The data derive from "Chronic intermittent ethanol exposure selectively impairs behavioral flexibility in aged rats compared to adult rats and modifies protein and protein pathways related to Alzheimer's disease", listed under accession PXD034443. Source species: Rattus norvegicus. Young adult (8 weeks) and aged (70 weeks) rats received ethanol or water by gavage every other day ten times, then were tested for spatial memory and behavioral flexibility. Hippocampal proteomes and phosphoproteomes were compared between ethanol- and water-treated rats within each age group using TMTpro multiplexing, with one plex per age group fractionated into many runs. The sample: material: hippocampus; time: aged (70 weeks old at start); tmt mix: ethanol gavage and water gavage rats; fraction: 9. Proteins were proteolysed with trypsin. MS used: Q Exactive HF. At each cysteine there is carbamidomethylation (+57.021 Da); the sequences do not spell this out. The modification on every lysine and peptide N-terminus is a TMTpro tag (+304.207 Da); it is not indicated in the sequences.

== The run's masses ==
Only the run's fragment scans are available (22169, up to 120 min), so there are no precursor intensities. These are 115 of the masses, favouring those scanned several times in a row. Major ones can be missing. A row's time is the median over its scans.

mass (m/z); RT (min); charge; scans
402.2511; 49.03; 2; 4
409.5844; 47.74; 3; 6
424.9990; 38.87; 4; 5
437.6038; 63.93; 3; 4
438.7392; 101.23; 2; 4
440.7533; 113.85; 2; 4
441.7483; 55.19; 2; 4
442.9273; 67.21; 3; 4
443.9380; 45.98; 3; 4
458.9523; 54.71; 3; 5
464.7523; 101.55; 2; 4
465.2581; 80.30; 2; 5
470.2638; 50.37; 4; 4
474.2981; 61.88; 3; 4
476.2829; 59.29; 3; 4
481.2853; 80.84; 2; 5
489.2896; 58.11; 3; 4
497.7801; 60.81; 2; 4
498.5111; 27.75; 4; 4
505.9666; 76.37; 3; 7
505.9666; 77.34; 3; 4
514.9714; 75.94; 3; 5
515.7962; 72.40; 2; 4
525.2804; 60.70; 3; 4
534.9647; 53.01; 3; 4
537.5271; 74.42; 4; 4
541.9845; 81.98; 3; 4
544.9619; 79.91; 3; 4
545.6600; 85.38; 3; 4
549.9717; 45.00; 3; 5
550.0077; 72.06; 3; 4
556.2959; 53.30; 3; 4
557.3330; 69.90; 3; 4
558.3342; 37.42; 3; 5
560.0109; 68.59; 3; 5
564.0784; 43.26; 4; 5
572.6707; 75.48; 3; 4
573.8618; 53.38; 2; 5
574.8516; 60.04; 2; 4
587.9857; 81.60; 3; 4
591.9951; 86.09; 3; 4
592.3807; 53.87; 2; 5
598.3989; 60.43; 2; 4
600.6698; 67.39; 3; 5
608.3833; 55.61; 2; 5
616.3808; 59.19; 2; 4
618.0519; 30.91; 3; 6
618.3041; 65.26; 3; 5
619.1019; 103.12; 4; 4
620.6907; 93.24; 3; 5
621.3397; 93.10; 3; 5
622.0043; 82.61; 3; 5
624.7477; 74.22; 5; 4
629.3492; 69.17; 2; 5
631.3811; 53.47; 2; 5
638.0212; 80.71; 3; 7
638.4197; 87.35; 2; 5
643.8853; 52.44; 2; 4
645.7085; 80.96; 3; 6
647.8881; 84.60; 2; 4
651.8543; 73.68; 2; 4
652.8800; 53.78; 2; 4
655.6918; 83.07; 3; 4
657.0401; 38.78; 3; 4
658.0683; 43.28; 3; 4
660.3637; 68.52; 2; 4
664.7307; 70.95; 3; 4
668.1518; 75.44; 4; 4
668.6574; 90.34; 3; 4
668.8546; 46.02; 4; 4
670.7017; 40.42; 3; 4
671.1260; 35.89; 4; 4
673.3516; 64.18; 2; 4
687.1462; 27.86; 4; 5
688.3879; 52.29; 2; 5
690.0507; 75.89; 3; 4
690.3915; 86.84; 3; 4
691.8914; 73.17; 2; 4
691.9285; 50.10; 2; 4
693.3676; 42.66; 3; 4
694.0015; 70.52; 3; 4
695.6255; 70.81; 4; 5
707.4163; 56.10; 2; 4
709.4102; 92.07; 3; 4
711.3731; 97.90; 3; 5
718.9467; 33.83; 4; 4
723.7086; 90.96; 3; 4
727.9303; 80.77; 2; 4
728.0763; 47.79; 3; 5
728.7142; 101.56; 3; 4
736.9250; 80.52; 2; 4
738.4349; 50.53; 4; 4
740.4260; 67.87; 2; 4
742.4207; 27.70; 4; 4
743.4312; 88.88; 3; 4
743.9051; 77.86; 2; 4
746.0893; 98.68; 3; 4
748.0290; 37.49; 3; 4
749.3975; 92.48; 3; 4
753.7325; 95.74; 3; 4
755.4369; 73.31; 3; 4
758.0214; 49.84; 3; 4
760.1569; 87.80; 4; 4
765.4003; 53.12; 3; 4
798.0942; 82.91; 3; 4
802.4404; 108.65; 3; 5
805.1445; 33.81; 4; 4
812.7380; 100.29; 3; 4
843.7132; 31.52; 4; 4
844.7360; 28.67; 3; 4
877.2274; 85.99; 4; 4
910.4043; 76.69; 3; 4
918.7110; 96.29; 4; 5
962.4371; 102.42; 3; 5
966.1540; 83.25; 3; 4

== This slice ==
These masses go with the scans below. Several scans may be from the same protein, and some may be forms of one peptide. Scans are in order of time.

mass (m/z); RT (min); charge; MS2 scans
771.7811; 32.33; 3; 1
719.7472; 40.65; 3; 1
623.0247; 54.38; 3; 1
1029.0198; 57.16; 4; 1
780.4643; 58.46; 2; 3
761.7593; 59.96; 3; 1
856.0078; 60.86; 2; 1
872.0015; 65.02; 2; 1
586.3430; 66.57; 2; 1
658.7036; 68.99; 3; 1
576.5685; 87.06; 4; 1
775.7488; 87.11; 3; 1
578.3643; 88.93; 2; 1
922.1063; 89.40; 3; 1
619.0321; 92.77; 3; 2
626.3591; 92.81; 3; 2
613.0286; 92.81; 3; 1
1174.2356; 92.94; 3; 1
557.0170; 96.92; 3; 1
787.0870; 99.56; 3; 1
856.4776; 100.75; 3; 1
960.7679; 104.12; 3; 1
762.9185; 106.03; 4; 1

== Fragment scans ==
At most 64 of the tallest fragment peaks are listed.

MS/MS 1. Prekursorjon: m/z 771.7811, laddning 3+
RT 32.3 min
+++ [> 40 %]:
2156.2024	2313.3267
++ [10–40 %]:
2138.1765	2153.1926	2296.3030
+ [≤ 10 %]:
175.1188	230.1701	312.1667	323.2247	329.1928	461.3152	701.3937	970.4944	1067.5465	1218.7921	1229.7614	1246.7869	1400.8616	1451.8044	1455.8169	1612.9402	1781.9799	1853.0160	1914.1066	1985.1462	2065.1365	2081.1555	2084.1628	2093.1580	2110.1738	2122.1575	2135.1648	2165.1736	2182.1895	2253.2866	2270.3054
Ranked matches:
* RAPGQKPGPDLTSAPGR (probable, 90%)
Source protein: Rabphilin-3A (Rph3a, P47709)
Marked peaks:
ion	m/z
precursor	2313.33
y7	701.39
b10	1612.94
b6	1246.79
y11	1067.55
b14	1985.15
a6	1218.79
y15	1781.98
y1	175.12
y3-NH3	312.17
y3	329.19
b1	461.32
y16	1853.02
b8	1400.86
b6-NH3	1229.76
b13	1914.11
y10	970.49

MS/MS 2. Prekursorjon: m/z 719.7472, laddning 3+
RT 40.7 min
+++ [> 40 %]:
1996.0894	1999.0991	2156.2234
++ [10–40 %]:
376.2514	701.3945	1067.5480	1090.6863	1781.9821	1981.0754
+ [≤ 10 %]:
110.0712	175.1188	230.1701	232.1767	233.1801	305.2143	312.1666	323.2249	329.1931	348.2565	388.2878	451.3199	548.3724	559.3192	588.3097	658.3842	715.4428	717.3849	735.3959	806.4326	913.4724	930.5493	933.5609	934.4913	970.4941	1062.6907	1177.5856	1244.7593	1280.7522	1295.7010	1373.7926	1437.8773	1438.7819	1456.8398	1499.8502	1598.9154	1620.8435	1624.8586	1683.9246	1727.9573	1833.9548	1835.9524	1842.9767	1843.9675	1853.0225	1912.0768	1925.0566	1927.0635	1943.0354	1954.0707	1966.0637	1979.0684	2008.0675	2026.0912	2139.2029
Against scan 1, this peptide measures about 156.10 Da lighter. Shared peaks include scan 1's y1, y3, y7, y10, y11 and y15. Moved by the same mass: scan 1's b6 to 1090.69 (b5 here), b8 to 1244.76 (b7 here), b10 to 1456.84 (b9 here).
Ranked matches:
* APGQKPGPDLTSAPGR (secure, 99%)
Source protein: Rabphilin-3A (Rph3a, P47709)
Marked peaks:
ion	m/z
y15	1781.98
y11	1067.55
b1	376.25
y7	701.39
b5	1090.69
y1	175.12
tag ion	305.21
b9	1456.84
a1	348.26
y3	329.19
y12	1499.85
int(PGQK)	715.44
y9	913.47
a5	1062.69
y3-NH3	312.17
y10	970.49
b4	658.38
b7	1244.76
y6	588.31

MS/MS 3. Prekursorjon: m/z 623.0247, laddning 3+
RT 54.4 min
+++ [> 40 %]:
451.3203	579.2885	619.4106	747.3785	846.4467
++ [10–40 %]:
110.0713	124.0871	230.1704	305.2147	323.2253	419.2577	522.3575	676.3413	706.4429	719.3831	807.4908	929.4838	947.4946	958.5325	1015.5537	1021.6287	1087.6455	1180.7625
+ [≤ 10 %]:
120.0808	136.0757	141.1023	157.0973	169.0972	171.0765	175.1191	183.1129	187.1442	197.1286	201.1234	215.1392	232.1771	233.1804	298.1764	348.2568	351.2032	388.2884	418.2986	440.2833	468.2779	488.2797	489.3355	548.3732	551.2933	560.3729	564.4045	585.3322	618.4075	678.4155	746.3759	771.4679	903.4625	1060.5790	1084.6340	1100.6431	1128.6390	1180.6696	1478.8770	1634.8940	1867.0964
Ranked matches:
* NCPAVTLTSPAK (secure, 99%)
Source protein: Transcription factor 20 (Tcf20, A0A8I5YBI4)
Marked peaks:
ion	m/z
y3	619.41
b4	747.38
b2	579.29
y1	451.32
b5	846.45
b6	947.49
b6-H2O	929.48
y4	706.44
b3	676.34
y2	522.36
tag ion	305.21
y7	1021.63
y5	807.49
b1	419.26
a4	719.38
int(TL-CO)	187.14
a2	551.29
int(PA-CO)	141.10
int(PA)	169.10
int(TL)	215.14
b7	1060.58
int(VT-H2O)	183.11
int(VT)	201.12
int(TL-H2O)	197.13

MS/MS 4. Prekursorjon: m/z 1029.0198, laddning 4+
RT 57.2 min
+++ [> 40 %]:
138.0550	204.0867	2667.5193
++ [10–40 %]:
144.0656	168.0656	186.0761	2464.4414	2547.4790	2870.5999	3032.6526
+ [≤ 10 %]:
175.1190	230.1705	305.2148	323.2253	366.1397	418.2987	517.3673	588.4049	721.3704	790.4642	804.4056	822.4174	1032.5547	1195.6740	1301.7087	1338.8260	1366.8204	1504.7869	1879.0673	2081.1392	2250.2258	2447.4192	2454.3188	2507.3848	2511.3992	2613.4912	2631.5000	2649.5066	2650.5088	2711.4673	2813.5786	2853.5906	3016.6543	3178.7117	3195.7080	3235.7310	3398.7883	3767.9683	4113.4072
Ranked matches:
* IVASDSGKPSLN[Glycan:HexNAc5Hex3Fuc1]QTALVR picked at isotope +1 (probable, 90%)
Source protein: Protocadherin 9 (Pcdh9, A0A8I5ZK96)
Marked peaks:
ion	m/z
Y1	2667.52
ox HexNAc	204.09
ox HexNAc fragment	138.06
Y2	2870.60
ox HexNAc-H2O	186.08
ox HexNAc-2H2O	168.07
Y3	3032.65
ox HexNAc fragment	144.07
Y0	2464.44
b8	1366.82
Y1+Fuc	2813.58
Y2+Fuc	3016.65
b5	790.46
ox HexHexNAc	366.14
b1	418.30
b2	517.37
y1	175.12
tag ion	305.21
b3	588.40
a8	1338.83

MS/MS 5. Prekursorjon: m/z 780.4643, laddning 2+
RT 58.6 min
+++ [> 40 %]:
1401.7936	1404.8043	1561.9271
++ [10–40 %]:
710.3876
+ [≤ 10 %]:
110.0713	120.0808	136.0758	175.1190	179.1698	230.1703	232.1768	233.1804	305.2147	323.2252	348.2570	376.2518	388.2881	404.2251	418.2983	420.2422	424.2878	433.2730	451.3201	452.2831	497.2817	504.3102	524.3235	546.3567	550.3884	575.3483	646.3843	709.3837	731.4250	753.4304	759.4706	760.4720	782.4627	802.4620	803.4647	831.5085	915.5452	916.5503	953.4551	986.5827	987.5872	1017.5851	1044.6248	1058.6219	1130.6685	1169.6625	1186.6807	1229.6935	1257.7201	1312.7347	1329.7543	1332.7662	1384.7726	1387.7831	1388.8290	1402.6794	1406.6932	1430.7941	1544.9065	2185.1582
Ranked matches:
* AQAALAVNISAAR (probable, 90%)
Source protein: T-complex protein 1 subunit zeta (Cct6a, F7ELS2)
Marked peaks:
ion	m/z
b4	646.38
tag ion	305.21
b1	376.25
y1	175.12
b2	504.31
a1	348.26
b3	575.35
y4	404.23
b5	759.47

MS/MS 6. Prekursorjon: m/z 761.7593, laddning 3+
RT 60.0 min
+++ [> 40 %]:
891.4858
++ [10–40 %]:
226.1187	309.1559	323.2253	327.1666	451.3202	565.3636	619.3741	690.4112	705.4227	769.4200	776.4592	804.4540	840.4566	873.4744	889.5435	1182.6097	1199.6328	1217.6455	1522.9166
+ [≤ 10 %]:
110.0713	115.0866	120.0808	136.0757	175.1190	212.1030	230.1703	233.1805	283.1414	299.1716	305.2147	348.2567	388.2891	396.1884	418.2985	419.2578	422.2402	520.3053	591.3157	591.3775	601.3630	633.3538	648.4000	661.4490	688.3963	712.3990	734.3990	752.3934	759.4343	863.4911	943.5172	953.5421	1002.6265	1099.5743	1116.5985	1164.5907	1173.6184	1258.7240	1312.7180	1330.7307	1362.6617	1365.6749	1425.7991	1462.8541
Ranked matches:
* NTVANSPQTLLAGM[Oxidation]NK (secure, 99%)
Source protein: ATP-binding cassette sub-family E member 1 (Abce1, A6IYH8)
Marked peaks:
ion	m/z
b6	891.49
b5	804.45
y4-CH4SO	705.42
int(PQT-H2O)	309.16
b9-H2O	1199.63
y4	769.42
b4	690.41
a5	776.46
b3	619.37
y5	840.46
b6-H2O	873.47
y1	451.32
b9	1217.65
y2	565.36
int(PQ)	226.12
y6-CH4SO	889.54
int(PQT)	327.17
b2	520.31
y6	953.54
tag ion	305.21
a6	863.49
b10-H2O	1312.72
b8	1116.60
y3	712.40
y3-CH4SO	648.40
b8-NH3	1099.57
b1	419.26
y4-NH3	752.39
b10	1330.73
b11-H2O	1425.80
y7-CH4SO	1002.63
b3-H2O	601.36
a3	591.38

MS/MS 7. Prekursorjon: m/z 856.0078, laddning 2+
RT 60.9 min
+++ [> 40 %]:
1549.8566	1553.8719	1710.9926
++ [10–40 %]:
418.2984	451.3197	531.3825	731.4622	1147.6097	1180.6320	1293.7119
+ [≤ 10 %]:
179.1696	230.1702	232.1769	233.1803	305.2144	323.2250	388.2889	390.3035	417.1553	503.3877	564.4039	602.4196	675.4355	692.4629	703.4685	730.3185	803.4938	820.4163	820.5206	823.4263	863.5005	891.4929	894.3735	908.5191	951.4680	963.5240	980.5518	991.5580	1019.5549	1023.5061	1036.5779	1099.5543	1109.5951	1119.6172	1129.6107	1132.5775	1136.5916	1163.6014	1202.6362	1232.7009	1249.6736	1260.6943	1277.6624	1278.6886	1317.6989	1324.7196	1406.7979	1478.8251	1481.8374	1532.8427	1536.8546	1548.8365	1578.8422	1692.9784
Ranked matches:
* LIAECQQLK (secure, 99%)
Source protein: Serine/threonine-protein kinase SIK3 (Sik3, M0RD40)
Marked peaks:
ion	m/z
b1	418.30
y1	451.32
b2	531.38
b7	1147.61
y7	1180.63
b4	731.46
y8	1293.71
y2	564.40
y5	980.55
b8	1260.69
tag ion	305.21
b3	602.42
a1	390.30
b6	1019.55
y6	1109.60
y3	692.46
b5	891.49
y4	820.52
a7	1119.62
y4-NH3	803.49
y3-NH3	675.44
a6	991.56
a5	863.50
a2	503.39
a4	703.47
a8	1232.70
y7-NH3	1163.60
y5-NH3	963.52
int(CQQ)	417.16

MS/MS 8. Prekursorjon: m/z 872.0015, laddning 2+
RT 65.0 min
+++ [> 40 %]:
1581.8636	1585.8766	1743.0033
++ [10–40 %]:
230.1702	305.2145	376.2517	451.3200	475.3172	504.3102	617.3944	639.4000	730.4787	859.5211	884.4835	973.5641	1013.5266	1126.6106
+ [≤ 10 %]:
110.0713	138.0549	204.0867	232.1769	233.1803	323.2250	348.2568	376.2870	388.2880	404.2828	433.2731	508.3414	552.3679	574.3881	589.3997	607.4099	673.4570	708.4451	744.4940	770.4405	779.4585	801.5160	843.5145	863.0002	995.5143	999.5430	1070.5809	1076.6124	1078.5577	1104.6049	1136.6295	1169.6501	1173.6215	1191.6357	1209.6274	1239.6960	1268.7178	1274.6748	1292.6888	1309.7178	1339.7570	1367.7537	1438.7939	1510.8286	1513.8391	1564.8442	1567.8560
Ranked matches:
* AGAIIENMSTK (secure, 99%)
Source protein: Protein wntless homolog (Wls, Q6P689)
Marked peaks:
ion	m/z
precursor	1743.00
b4	617.39
b3	504.31
b5	730.48
y6	1013.53
b6	859.52
y1	451.32
y7	1126.61
y3	639.40
b7	973.56
y5	884.48
b1	376.25
tag ion	305.21
b8	1104.60
y2	552.37
y10	1367.75
y4	770.44
b9	1191.64
b2	433.27
y8	1239.70
a4	589.40
precursor-H2O++	863.00
a1	348.26
b10	1292.69
b10-H2O	1274.67
b9-H2O	1173.62
a8	1076.61
y6-H2O	995.51

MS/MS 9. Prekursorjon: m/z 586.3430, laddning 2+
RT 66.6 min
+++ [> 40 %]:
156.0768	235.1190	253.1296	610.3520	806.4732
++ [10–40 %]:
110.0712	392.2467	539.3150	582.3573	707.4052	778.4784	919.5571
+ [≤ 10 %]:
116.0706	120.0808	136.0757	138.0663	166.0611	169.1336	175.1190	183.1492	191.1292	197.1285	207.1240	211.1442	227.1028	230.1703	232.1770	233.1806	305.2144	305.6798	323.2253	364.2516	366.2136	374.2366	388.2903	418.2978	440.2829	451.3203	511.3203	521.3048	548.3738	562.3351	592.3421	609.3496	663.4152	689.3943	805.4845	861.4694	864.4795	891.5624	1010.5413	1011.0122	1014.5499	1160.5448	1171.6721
Ranked matches:
* SFAPVLPH (secure, 99%)
Source protein: Isoleucine--tRNA ligase, mitochondrial (Iars2, A0A0G2K261)
Marked peaks:
ion	m/z
b3	610.35
y1	156.08
y2	253.13
b5	806.47
y2-H2O	235.12
immonium H	110.07
b2	539.32
a5	778.48
b4	707.41
b6	919.56
b1	392.25
a3	582.36
a2	511.32
a6	891.56
immonium F	120.08
tag ion	305.21
int(PV)	197.13
b2-H2O	521.30
int(PV-CO)	169.13
y3	366.21
b3-H2O	592.34
a1	364.25
b4-H2O	689.39
y1-H2O	138.07
int(LP)	211.14
precursor	1171.67
int(LP-CO)	183.15
y5	562.34

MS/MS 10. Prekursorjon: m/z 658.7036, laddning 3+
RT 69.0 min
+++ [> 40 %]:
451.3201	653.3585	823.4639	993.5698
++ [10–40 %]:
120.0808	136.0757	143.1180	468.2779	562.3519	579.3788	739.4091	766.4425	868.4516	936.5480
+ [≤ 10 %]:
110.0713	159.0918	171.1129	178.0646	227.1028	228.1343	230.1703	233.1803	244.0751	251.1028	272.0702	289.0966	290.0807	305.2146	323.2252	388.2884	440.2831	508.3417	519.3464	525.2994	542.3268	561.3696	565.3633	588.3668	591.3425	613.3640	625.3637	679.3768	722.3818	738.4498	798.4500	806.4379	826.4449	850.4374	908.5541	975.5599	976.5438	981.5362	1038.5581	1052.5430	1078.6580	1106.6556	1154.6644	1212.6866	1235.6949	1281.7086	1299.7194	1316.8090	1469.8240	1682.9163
Ranked matches:
* YGQLGLGIECQK (secure, 99%)
Source protein: Probable E3 ubiquitin-protein ligase HERC4 (Herc4, Q5PQN1)
Marked peaks:
ion	m/z
b5	823.46
b3	653.36
b7	993.57
y1	451.32
y3	739.41
b4	766.44
y4	868.45
y2	579.38
y2-NH3	562.35
b6	936.55
int(LG-CO)	143.12
immonium Y	136.08
b1	468.28
y4-H2O	850.44
tag ion	305.21
a6	908.55
a3	625.36
int(LG)	171.11
b2	525.30
a1	440.28
y6	1038.56
int(EC-H2O)	272.07
y2-H2O	561.37
y3-NH3	722.38
b8	1106.66
b5-NH3	806.44
a4	738.45
b9	1235.69
int(GLG)	228.13
y5	981.54
int(CQ)	289.10
int(EC)	290.08
a8	1078.66
b7-NH3	976.54
b7-H2O	975.56

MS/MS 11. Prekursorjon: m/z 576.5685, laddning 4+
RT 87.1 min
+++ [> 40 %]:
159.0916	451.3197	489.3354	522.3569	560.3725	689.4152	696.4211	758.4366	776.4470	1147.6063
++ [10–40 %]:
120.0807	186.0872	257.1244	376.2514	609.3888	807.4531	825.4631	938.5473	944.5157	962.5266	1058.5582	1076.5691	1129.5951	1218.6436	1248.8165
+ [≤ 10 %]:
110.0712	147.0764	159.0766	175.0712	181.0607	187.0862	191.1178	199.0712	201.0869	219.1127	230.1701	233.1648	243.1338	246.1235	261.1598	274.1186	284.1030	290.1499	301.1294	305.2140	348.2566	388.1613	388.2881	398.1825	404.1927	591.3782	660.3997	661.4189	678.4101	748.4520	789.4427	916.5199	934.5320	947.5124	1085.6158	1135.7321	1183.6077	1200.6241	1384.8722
Ranked matches:
* ALAESWNAAFLESSAK (secure, 99%)
Source protein: GTP-binding protein Rheb (Rheb, Q62639)
Marked peaks:
ion	m/z
y1	451.32
immonium W	159.09
b5	776.45
b4	689.42
b8	1147.61
y2	522.36
b3	560.37
b2	489.34
b5-H2O	758.44
y4	696.42
immonium F	120.08
y3	609.39
b1	376.25
y5	825.46
b6-H2O	944.52
b8-H2O	1129.60
b7	1076.57
b6	962.53
b9	1218.64
int(NAA)	257.12
b7-H2O	1058.56
int(NA)	186.09
y5-H2O	807.45
y6	938.55
int(WN)	301.13
tag ion	305.21
int(FL-CO)	233.16
int(LE)	243.13
b9-H2O	1200.62
int(SW)	274.12
a4	661.42
y4-H2O	678.41
int(FL)	261.16
a6	934.53
int(AF)	219.11
int(AAF)	290.15
int(SS-CO)	147.08
int(SWN)	388.16
y7	1085.62
int(SW-CO)	246.12
int(SA)	159.08
int(NAAF)	404.19
y3-H2O	591.38
a5	748.45
int(AF-CO)	191.12
a1	348.26
int(SS)	175.07
int(AE)	201.09

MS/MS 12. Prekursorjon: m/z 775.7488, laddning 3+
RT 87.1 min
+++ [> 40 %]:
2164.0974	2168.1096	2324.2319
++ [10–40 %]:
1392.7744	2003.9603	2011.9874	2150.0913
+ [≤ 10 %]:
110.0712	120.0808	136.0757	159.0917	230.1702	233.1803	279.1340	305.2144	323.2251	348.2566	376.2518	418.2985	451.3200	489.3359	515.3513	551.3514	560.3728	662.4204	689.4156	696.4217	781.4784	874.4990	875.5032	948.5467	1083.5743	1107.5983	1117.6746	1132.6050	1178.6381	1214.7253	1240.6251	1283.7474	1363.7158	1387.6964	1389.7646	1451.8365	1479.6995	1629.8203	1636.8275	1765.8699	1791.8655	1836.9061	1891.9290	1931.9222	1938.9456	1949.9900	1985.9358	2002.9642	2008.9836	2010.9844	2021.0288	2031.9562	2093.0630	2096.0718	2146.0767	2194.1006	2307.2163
Ranked matches:
* ALAESWNAAFLESSAK plus a sodium ion in place of a proton (+21.982 Da), site not determined (uncertain, 40%)
Source protein: GTP-binding protein Rheb (Rheb, Q62639), if the peptide is right
Marked peaks:
ion	m/z
b1	376.25
y1	451.32
y12	1636.83
y15	1949.99
tag ion	305.21
b4	689.42
immonium F	120.08
y14	1836.91
b12	1629.82
b2	489.34
y4	696.42
a1	348.26
b3	560.37
y13	1765.87
y10	1363.72
y7	1107.60
y8	1178.64
immonium W	159.09

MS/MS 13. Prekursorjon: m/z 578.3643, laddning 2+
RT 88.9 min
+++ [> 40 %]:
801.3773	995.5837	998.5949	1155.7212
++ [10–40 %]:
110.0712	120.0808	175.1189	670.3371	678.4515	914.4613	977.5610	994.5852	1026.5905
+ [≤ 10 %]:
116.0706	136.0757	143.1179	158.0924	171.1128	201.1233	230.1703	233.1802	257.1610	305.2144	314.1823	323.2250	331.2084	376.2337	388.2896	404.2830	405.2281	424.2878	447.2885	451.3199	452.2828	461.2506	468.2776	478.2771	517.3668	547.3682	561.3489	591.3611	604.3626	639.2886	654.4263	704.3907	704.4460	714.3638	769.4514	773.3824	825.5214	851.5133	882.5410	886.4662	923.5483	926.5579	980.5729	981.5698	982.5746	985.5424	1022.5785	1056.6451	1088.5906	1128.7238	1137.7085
Ranked matches:
* FLLFGVR (probable, 90%)
Source protein: Tenascin XB (Tnxb, A0A8I6AJ44)
Marked peaks:
ion	m/z
precursor	1155.72
y1	175.12
b3	678.45
immonium F	120.08
b5	882.54
b1	452.28
tag ion	305.21
y1-NH3	158.09
y4-NH3	461.25
y6	704.45
b4	825.52
y3-NH3	314.18
y4	478.28
y5	591.36
a1	424.29
y3	331.21
y2-NH3	257.16

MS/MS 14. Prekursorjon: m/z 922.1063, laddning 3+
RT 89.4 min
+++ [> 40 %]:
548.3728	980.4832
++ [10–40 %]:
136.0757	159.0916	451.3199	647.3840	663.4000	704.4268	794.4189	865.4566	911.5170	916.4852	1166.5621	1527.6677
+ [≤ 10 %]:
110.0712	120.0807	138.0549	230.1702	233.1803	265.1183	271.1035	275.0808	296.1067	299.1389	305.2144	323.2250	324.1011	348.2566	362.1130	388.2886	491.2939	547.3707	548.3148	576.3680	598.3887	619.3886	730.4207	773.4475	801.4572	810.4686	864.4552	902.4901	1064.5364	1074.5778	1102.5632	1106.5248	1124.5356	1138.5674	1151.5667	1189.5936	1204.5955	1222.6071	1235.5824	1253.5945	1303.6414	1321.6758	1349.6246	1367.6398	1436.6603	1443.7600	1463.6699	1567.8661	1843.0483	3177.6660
Ranked matches:
* WGVM[Oxidation]ADWSNCYYTFDPK (secure, 99%)
Source protein: Isoleucine--tRNA ligase, mitochondrial (Iars2, A0A0G2K261)
Marked peaks:
ion	m/z
y2	548.37
b6	980.48
b4	794.42
b7	1166.56
b3	647.38
immonium W	159.09
y1	451.32
b10	1527.67
immonium Y	136.08
y3	663.40
b6-CH4SO	916.49
y5	911.52
b5	865.46
y4	810.47
b8	1253.59
b1	491.29
y6	1074.58
a7	1138.57
b9	1367.64
immonium F	120.08
tag ion	305.21
b10-CH4SO	1463.67
b2	548.31
b7-CH4SO	1102.56
a3	619.39
int(CY-CO)	296.11
b4-CH4SO	730.42
int(NC)	275.08
b9-CH4SO	1303.64
int(SNC)	362.11
int(YT)	265.12
b8-H2O	1235.58
b9-H2O	1349.62
int(CY)	324.10
b8-CH4SO	1189.59
b5-CH4SO	801.46

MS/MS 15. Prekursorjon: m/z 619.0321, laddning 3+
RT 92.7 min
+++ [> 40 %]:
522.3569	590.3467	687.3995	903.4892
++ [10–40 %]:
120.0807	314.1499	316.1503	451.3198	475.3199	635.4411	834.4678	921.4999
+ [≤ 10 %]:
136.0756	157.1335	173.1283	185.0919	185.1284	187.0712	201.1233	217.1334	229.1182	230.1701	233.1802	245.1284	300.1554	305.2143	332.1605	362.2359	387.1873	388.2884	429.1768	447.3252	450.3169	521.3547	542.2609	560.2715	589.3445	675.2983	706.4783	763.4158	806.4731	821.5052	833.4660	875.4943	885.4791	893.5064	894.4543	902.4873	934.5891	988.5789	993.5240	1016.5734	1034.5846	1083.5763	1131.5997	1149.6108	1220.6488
Ranked matches:
* GIDPFSLDALAK (secure, 99%)
Source protein: T-complex protein 1 subunit zeta (Cct6a, F7ELS2)
Marked peaks:
ion	m/z
b3	590.35
y2	522.36
b6-H2O	903.49
b4	687.40
b5	834.47
y1	451.32
b6	921.50
y3	635.44
immonium F	120.08
int(PFS-H2O)	314.15
int(SLD)	316.15
b2	475.32
a5	806.47
y4	706.48
y5	821.51
int(PFSLD)	560.27
int(SL-CO)	173.13
int(SL)	201.12
b8	1149.61
int(PFS)	332.16
b7-H2O	1016.57
int(ID)	229.12
int(PF-CO)	217.13
b9	1220.65
tag ion	305.21
b1	362.24
int(LDA)	300.16
int(AL-CO)	157.13
a6	893.51
a2	447.33
b8-H2O	1131.60
int(PF)	245.13
int(SLDA)	387.19
int(AL)	185.13
int(DA)	187.07
y6	934.59
b7	1034.58

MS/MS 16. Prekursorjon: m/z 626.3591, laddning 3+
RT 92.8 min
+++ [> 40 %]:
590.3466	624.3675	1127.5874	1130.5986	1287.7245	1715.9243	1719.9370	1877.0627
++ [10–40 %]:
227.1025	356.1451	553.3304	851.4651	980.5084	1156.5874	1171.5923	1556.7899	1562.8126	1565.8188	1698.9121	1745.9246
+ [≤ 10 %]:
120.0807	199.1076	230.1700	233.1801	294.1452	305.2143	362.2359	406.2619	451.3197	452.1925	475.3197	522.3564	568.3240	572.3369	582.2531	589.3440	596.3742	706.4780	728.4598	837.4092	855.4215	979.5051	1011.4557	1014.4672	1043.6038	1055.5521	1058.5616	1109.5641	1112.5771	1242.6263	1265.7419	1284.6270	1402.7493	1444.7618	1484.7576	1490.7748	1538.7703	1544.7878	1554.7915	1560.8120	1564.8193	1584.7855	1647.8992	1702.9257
Compared with scan 15, the neutral mass is about 21.98 Da heavier. Shared peaks include scan 15's b1, b2, b3, y1, y2 and y4. Moved by the same mass: scan 15's b8 to 1171.59, b9 to 1242.63.
Ranked matches:
* GIDPFSLDALAK, carrying a sodium ion in place of a proton (+21.982 Da) at an undetermined site (probable, 90%)
Source protein: T-complex protein 1 subunit zeta (Cct6a, F7ELS2)
Marked peaks:
ion	m/z
y9	1287.72
precursor	1877.06
b3	590.35
b8	1171.59
y4	706.48
y1	451.32
int(PFSLD[Cation:Na])	582.25
tag ion	305.21
b9	1242.63
y7	1043.60
b1	362.24
y2	522.36
b2	475.32
immonium F	120.08
b3-H2O	572.34
y10	1402.75

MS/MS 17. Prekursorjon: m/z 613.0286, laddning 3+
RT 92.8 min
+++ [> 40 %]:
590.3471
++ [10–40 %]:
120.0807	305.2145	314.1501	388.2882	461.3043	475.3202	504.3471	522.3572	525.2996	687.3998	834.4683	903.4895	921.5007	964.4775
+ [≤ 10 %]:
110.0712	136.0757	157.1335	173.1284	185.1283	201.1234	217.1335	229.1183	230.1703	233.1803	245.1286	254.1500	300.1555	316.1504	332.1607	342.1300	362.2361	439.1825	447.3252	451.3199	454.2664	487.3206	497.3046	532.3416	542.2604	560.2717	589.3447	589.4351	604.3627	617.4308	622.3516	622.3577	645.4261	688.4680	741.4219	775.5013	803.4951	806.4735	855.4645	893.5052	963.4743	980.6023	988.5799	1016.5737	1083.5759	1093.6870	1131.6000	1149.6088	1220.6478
Ranked matches: no reliable match

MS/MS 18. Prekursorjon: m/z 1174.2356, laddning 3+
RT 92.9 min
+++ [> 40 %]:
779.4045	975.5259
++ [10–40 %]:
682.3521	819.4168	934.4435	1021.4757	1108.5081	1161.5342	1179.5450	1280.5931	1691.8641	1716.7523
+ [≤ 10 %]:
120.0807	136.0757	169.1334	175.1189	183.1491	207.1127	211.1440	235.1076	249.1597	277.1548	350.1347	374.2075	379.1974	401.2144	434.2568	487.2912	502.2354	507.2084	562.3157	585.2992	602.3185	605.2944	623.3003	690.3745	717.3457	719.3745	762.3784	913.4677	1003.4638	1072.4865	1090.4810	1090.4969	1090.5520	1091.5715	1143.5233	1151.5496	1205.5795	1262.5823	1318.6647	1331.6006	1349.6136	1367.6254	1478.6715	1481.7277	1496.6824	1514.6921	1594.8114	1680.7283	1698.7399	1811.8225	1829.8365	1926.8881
Ranked matches:
* EQQEDSSATSFSDLPLYLDDPVPPPSPER (secure, 99%)
Source protein: IQ motif and Sec7 domain ArfGEF 2 (Iqsec2, A0A8I6GKX8)
Marked peaks:
ion	m/z
y7	779.40
y9	975.53
y15	1691.86
b5	934.44
y6	682.35
b8	1179.55
b9	1280.59
b6	1021.48
b8-H2O	1161.53
b13	1716.75
b4	819.42
b7	1108.51
b10-H2O	1349.61
y11	1205.58
int(PLYLDD)	717.35
y12	1318.66
b3	690.37
b14	1829.84
b9-H2O	1262.58
y5	585.30
int(LP)	211.14
int(PLY)	374.21
y7-NH3	762.38
y13	1481.73
immonium F	120.08
int(PLYLD)	602.32
int(LP-CO)	183.15
b11-H2O	1496.68
y3	401.21
b2	562.32
b10	1367.63
b7-H2O	1090.50
b1	434.26
b13-H2O	1698.74
y10	1090.55
y1	175.12
int(YLDD)	507.21
b14-H2O	1811.82
b11	1514.69
int(SF-CO)	207.11
int(PPPS)	379.20
int(PPPSPE)	605.29
int(SF)	235.11
int(LPLY)	487.29
y14	1594.81
immonium Y	136.08
a8	1151.55
int(LY-CO)	249.16
b6-H2O	1003.46
int(LY)	277.15
int(FSD)	350.13
b15	1926.89

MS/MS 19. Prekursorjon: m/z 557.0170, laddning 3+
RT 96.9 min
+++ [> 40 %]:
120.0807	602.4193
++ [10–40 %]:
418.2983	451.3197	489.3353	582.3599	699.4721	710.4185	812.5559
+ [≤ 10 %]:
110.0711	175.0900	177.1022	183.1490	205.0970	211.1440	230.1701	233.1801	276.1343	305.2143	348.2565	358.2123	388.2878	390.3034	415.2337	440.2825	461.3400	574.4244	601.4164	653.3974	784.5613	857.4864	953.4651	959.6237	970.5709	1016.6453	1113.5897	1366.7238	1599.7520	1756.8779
Ranked matches:
* LALPLFGAMK (secure, 99%)
Source protein: Solute carrier family 4 member 1 adaptor protein (Slc4a1ap, A0A8I6A1K0)
Marked peaks:
ion	m/z
b3	602.42
immonium F	120.08
b5	812.56
y1	451.32
b2	489.34
y2	582.36
y4	710.42
b4	699.47
b1	418.30
y5	857.49
y3	653.40
int(LP-CO)	183.15
int(FG)	205.10
a5	784.56
a3	574.42
int(LP)	211.14
tag ion	305.21
int(FGA)	276.13
a1	390.30
int(PLFG)	415.23
b7	1016.65
int(FG-CO)	177.10
b6	959.62
y6	970.57
int(PLF)	358.21
a2	461.34

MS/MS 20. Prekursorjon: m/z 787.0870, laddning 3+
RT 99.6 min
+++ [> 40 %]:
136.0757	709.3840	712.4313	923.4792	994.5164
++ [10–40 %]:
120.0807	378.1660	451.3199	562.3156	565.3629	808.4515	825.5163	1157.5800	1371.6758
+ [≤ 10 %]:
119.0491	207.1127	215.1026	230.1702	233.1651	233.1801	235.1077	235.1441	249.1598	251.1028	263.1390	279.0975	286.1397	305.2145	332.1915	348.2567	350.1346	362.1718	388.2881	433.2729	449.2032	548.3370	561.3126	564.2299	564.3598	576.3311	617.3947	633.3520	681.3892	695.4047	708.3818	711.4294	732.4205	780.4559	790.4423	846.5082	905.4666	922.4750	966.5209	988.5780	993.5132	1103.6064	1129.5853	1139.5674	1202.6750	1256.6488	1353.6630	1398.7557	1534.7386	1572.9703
Ranked matches:
* QEFVDAYVDYIFNK (secure, 99%)
Source protein: Probable E3 ubiquitin-protein ligase HERC4 (Herc4, Q5PQN1)
Marked peaks:
ion	m/z
b6	994.52
immonium Y	136.08
y3	712.43
b5	923.48
b3	709.38
b4	808.45
y2	565.36
b7	1157.58
b9	1371.68
b2	562.32
y1	451.32
immonium F	120.08
y4	825.52
int(YVD)	378.17
y6	1103.61
int(VD)	215.10
tag ion	305.21
b1	433.27
y3-NH3	695.40
b8	1256.65
a3	681.39
y5	988.58
a7	1129.59
y2-NH3	548.34
int(FVD)	362.17
int(YV-CO)	235.14
int(DY-CO)	251.10
a4	780.46
int(YV)	263.14
int(DAY)	350.13
int(VDAY)	449.20
int(DY)	279.10
b10	1534.74
int(VDA)	286.14
a6	966.52
int(AY)	235.11
int(AY-CO)	207.11
b5-H2O	905.47
y7	1202.68
b4-H2O	790.44
b7-H2O	1139.57
b9-H2O	1353.66

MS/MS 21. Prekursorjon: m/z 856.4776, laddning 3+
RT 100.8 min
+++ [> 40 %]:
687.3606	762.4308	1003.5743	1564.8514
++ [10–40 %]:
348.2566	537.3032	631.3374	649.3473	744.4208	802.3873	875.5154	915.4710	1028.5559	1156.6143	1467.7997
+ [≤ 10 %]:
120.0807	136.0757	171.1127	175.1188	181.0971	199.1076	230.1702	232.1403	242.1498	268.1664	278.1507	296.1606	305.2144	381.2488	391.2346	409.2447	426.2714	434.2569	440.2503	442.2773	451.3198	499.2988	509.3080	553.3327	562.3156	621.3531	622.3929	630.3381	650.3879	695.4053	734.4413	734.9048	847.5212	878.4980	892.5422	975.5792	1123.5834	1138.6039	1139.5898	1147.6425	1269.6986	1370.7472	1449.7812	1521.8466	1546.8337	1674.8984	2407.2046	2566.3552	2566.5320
Ranked matches:
* EQSLLQPPTLQLLN[Deamidated]GMGPLGR (secure, 99%)
Source protein: Serine/threonine-protein kinase SIK3 (Sik3, M0RD40)
Marked peaks:
ion	m/z
y15	1564.85
b6	1003.57
b4	762.43
y7	687.36
b5	875.52
b3	649.35
y9	915.47
y14	1467.80
y10	1028.56
b3-H2O	631.34
y8	802.39
y11	1156.61
int(PPTLQ)	537.30
b4-H2O	744.42
y5	499.30
y15-H2O	1546.83
a4	734.44
b2	562.32
y12	1269.70
y13	1370.75
a6	975.58
b1	434.26
int(PPT)	296.16
y11-NH3	1139.59
int(LQ)	242.15
int(PPTL)	409.24
int(PPTLQL)	650.39
y4	442.28
y16-H2O	1674.90
a5	847.52
int(PPT-H2O)	278.15
y1	175.12
int(PTLQ)	440.25
y2	232.14
int(PT-H2O)	181.10
a3	621.35
y14-H2O	1449.78
int(PT)	199.11
b11-H2O	1521.85
y6	630.34
int(LG)	171.11
tag ion	305.21
int(GPL)	268.17
int(PTLQL)	553.33

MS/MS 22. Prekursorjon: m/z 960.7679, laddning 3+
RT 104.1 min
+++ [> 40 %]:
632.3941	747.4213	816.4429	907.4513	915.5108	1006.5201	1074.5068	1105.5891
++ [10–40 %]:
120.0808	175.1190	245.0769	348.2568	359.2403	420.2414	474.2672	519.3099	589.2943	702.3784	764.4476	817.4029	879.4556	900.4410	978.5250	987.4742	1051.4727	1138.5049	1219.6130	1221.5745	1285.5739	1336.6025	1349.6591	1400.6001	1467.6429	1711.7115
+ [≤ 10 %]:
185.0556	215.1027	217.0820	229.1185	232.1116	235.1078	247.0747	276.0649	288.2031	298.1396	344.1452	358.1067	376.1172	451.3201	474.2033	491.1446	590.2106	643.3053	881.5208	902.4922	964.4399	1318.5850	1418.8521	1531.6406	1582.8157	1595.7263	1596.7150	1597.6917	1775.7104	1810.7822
Ranked matches:
* DVLDCVVDEMDFSSM[Oxidation]DLDDALR (secure, 99%)
Source protein: IQ motif and Sec7 domain ArfGEF 2 (Iqsec2, A0A8I6GKX8)
Marked peaks:
ion	m/z
b5	907.45
b6	1006.52
b4	747.42
b3	632.39
y10-CH4SO	1074.51
b7	1105.59
b2	519.31
y12-CH4SO	1336.60
y10	1138.50
y11-CH4SO	1221.57
y6	702.38
y9-CH4SO	987.47
y3	359.24
y4	474.27
y9	1051.47
y1	175.12
immonium F	120.08
y7	817.40
y12	1400.60
int(DE)	245.08
y5	589.29
y11	1285.57
b1	420.24
y13-CH4SO	1467.64
a6	978.53
b9	1349.66
y15-CH4SO	1711.71
a5	879.46
y8-CH4SO	900.44
y8	964.44
int(VDE)	344.15
y2	288.20
int(VD)	215.10
y13	1531.64
int(DEMD)	491.14
int(DC)	276.06
y16-CH4SO	1810.78
int(DE-CO)	217.08
int(DEM-H2O)	358.11
y15	1775.71
int(FS)	235.11
int(MD)	247.07
int(DEM)	376.12
b11	1595.73
int(DCVV)	474.20
int(LD)	229.12

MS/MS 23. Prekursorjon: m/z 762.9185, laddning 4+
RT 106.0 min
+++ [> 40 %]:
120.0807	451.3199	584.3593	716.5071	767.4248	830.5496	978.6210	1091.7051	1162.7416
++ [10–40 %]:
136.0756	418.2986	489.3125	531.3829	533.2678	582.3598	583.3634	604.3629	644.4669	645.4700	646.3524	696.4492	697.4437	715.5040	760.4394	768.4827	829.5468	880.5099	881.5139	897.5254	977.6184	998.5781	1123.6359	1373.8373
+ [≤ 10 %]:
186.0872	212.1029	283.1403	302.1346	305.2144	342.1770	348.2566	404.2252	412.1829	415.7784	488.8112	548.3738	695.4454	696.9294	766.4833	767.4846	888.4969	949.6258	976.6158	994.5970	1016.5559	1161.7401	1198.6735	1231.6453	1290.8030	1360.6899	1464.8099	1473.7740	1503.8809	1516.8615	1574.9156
Ranked matches:
* AVEYLLELNNIIESQQQLLETQR (probable, 90%)
Source protein: IQ motif and Sec7 domain ArfGEF 2 (Iqsec2, A0A8I6GKX8)
Marked peaks:
ion	m/z
b4	767.42
b3	604.36
y5	646.35
immonium Y	136.08
b5	880.51
y4	533.27
y3	404.23
tag ion	305.21
a1	348.26

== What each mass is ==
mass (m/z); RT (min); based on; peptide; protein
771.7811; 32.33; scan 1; RAPGQKPGPDLTSAPGR; Rph3a
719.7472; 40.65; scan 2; APGQKPGPDLTSAPGR; Rph3a
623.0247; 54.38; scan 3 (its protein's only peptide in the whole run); NCPAVTLTSPAK; Tcf20 (rests on one peptide)
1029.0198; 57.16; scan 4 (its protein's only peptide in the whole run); IVASDSGKPSLN[Glycan:HexNAc5Hex3Fuc1]QTALVR picked at isotope +1; Pcdh9 (rests on one peptide)
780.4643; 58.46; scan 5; AQAALAVNISAAR; Cct6a
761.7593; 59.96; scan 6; NTVANSPQTLLAGM[Oxidation]NK; Abce1
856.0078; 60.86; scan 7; LIAECQQLK; Sik3
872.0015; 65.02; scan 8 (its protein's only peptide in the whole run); AGAIIENMSTK; Wls (rests on one peptide)
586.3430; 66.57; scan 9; SFAPVLPH; Iars2
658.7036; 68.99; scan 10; YGQLGLGIECQK; Herc4
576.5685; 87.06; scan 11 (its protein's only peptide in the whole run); ALAESWNAAFLESSAK; Rheb (rests on one peptide)
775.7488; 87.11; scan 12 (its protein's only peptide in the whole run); ALAESWNAAFLESSAK plus a sodium ion in place of a proton (+21.982 Da), site not determined (only a guess); Rheb, if the peptide is right (rests on one peptide)
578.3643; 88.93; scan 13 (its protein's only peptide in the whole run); FLLFGVR; Tnxb (rests on one peptide)
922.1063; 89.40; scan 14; WGVM[Oxidation]ADWSNCYYTFDPK; Iars2
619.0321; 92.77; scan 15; GIDPFSLDALAK; Cct6a
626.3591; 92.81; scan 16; GIDPFSLDALAK and a sodium ion in place of a proton (+21.982 Da), position not fixed by the fragments; Cct6a
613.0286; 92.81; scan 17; unknown; -
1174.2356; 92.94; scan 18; EQQEDSSATSFSDLPLYLDDPVPPPSPER; Iqsec2
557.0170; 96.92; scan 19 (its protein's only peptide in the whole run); LALPLFGAMK; Slc4a1ap (rests on one peptide)
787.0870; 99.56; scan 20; QEFVDAYVDYIFNK; Herc4
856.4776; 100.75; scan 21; EQSLLQPPTLQLLN[Deamidated]GMGPLGR; Sik3
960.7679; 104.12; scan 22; DVLDCVVDEMDFSSM[Oxidation]DLDDALR; Iqsec2
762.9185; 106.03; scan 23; AVEYLLELNNIIESQQQLLETQR; Iqsec2

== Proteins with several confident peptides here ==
- Scans 1 and 2: 2 peptides of Rabphilin-3A (Rph3a, P47709). These scans cover residues 207-223 of its 684 residues.
- Scans 5, 15 and 16: 2 peptides of T-complex protein 1 subunit zeta (Cct6a, F7ELS2). These scans cover residues 16-28 and 296-307 of its 563 residues.
- Scans 7 and 21: 2 peptides of Serine/threonine-protein kinase SIK3 (Sik3, M0RD40). These scans cover residues 329-337 and 528-548 of its 1369 residues.
- Scans 9 and 14: 2 peptides of Isoleucine--tRNA ligase, mitochondrial (Iars2, A0A0G2K261). These scans cover residues 202-218 and 833-840 of its 986 residues.
- Scans 10 and 20: 2 peptides of Probable E3 ubiquitin-protein ligase HERC4 (Herc4, Q5PQN1). These scans cover residues 166-177 and 894-907 of its 1057 residues.
- Scans 18, 22 and 23: 3 peptides of IQ motif and Sec7 domain ArfGEF 2 (Iqsec2, A0A8I6GKX8). These scans cover residues 19-41, 503-531 and 817-838 of its 1488 residues.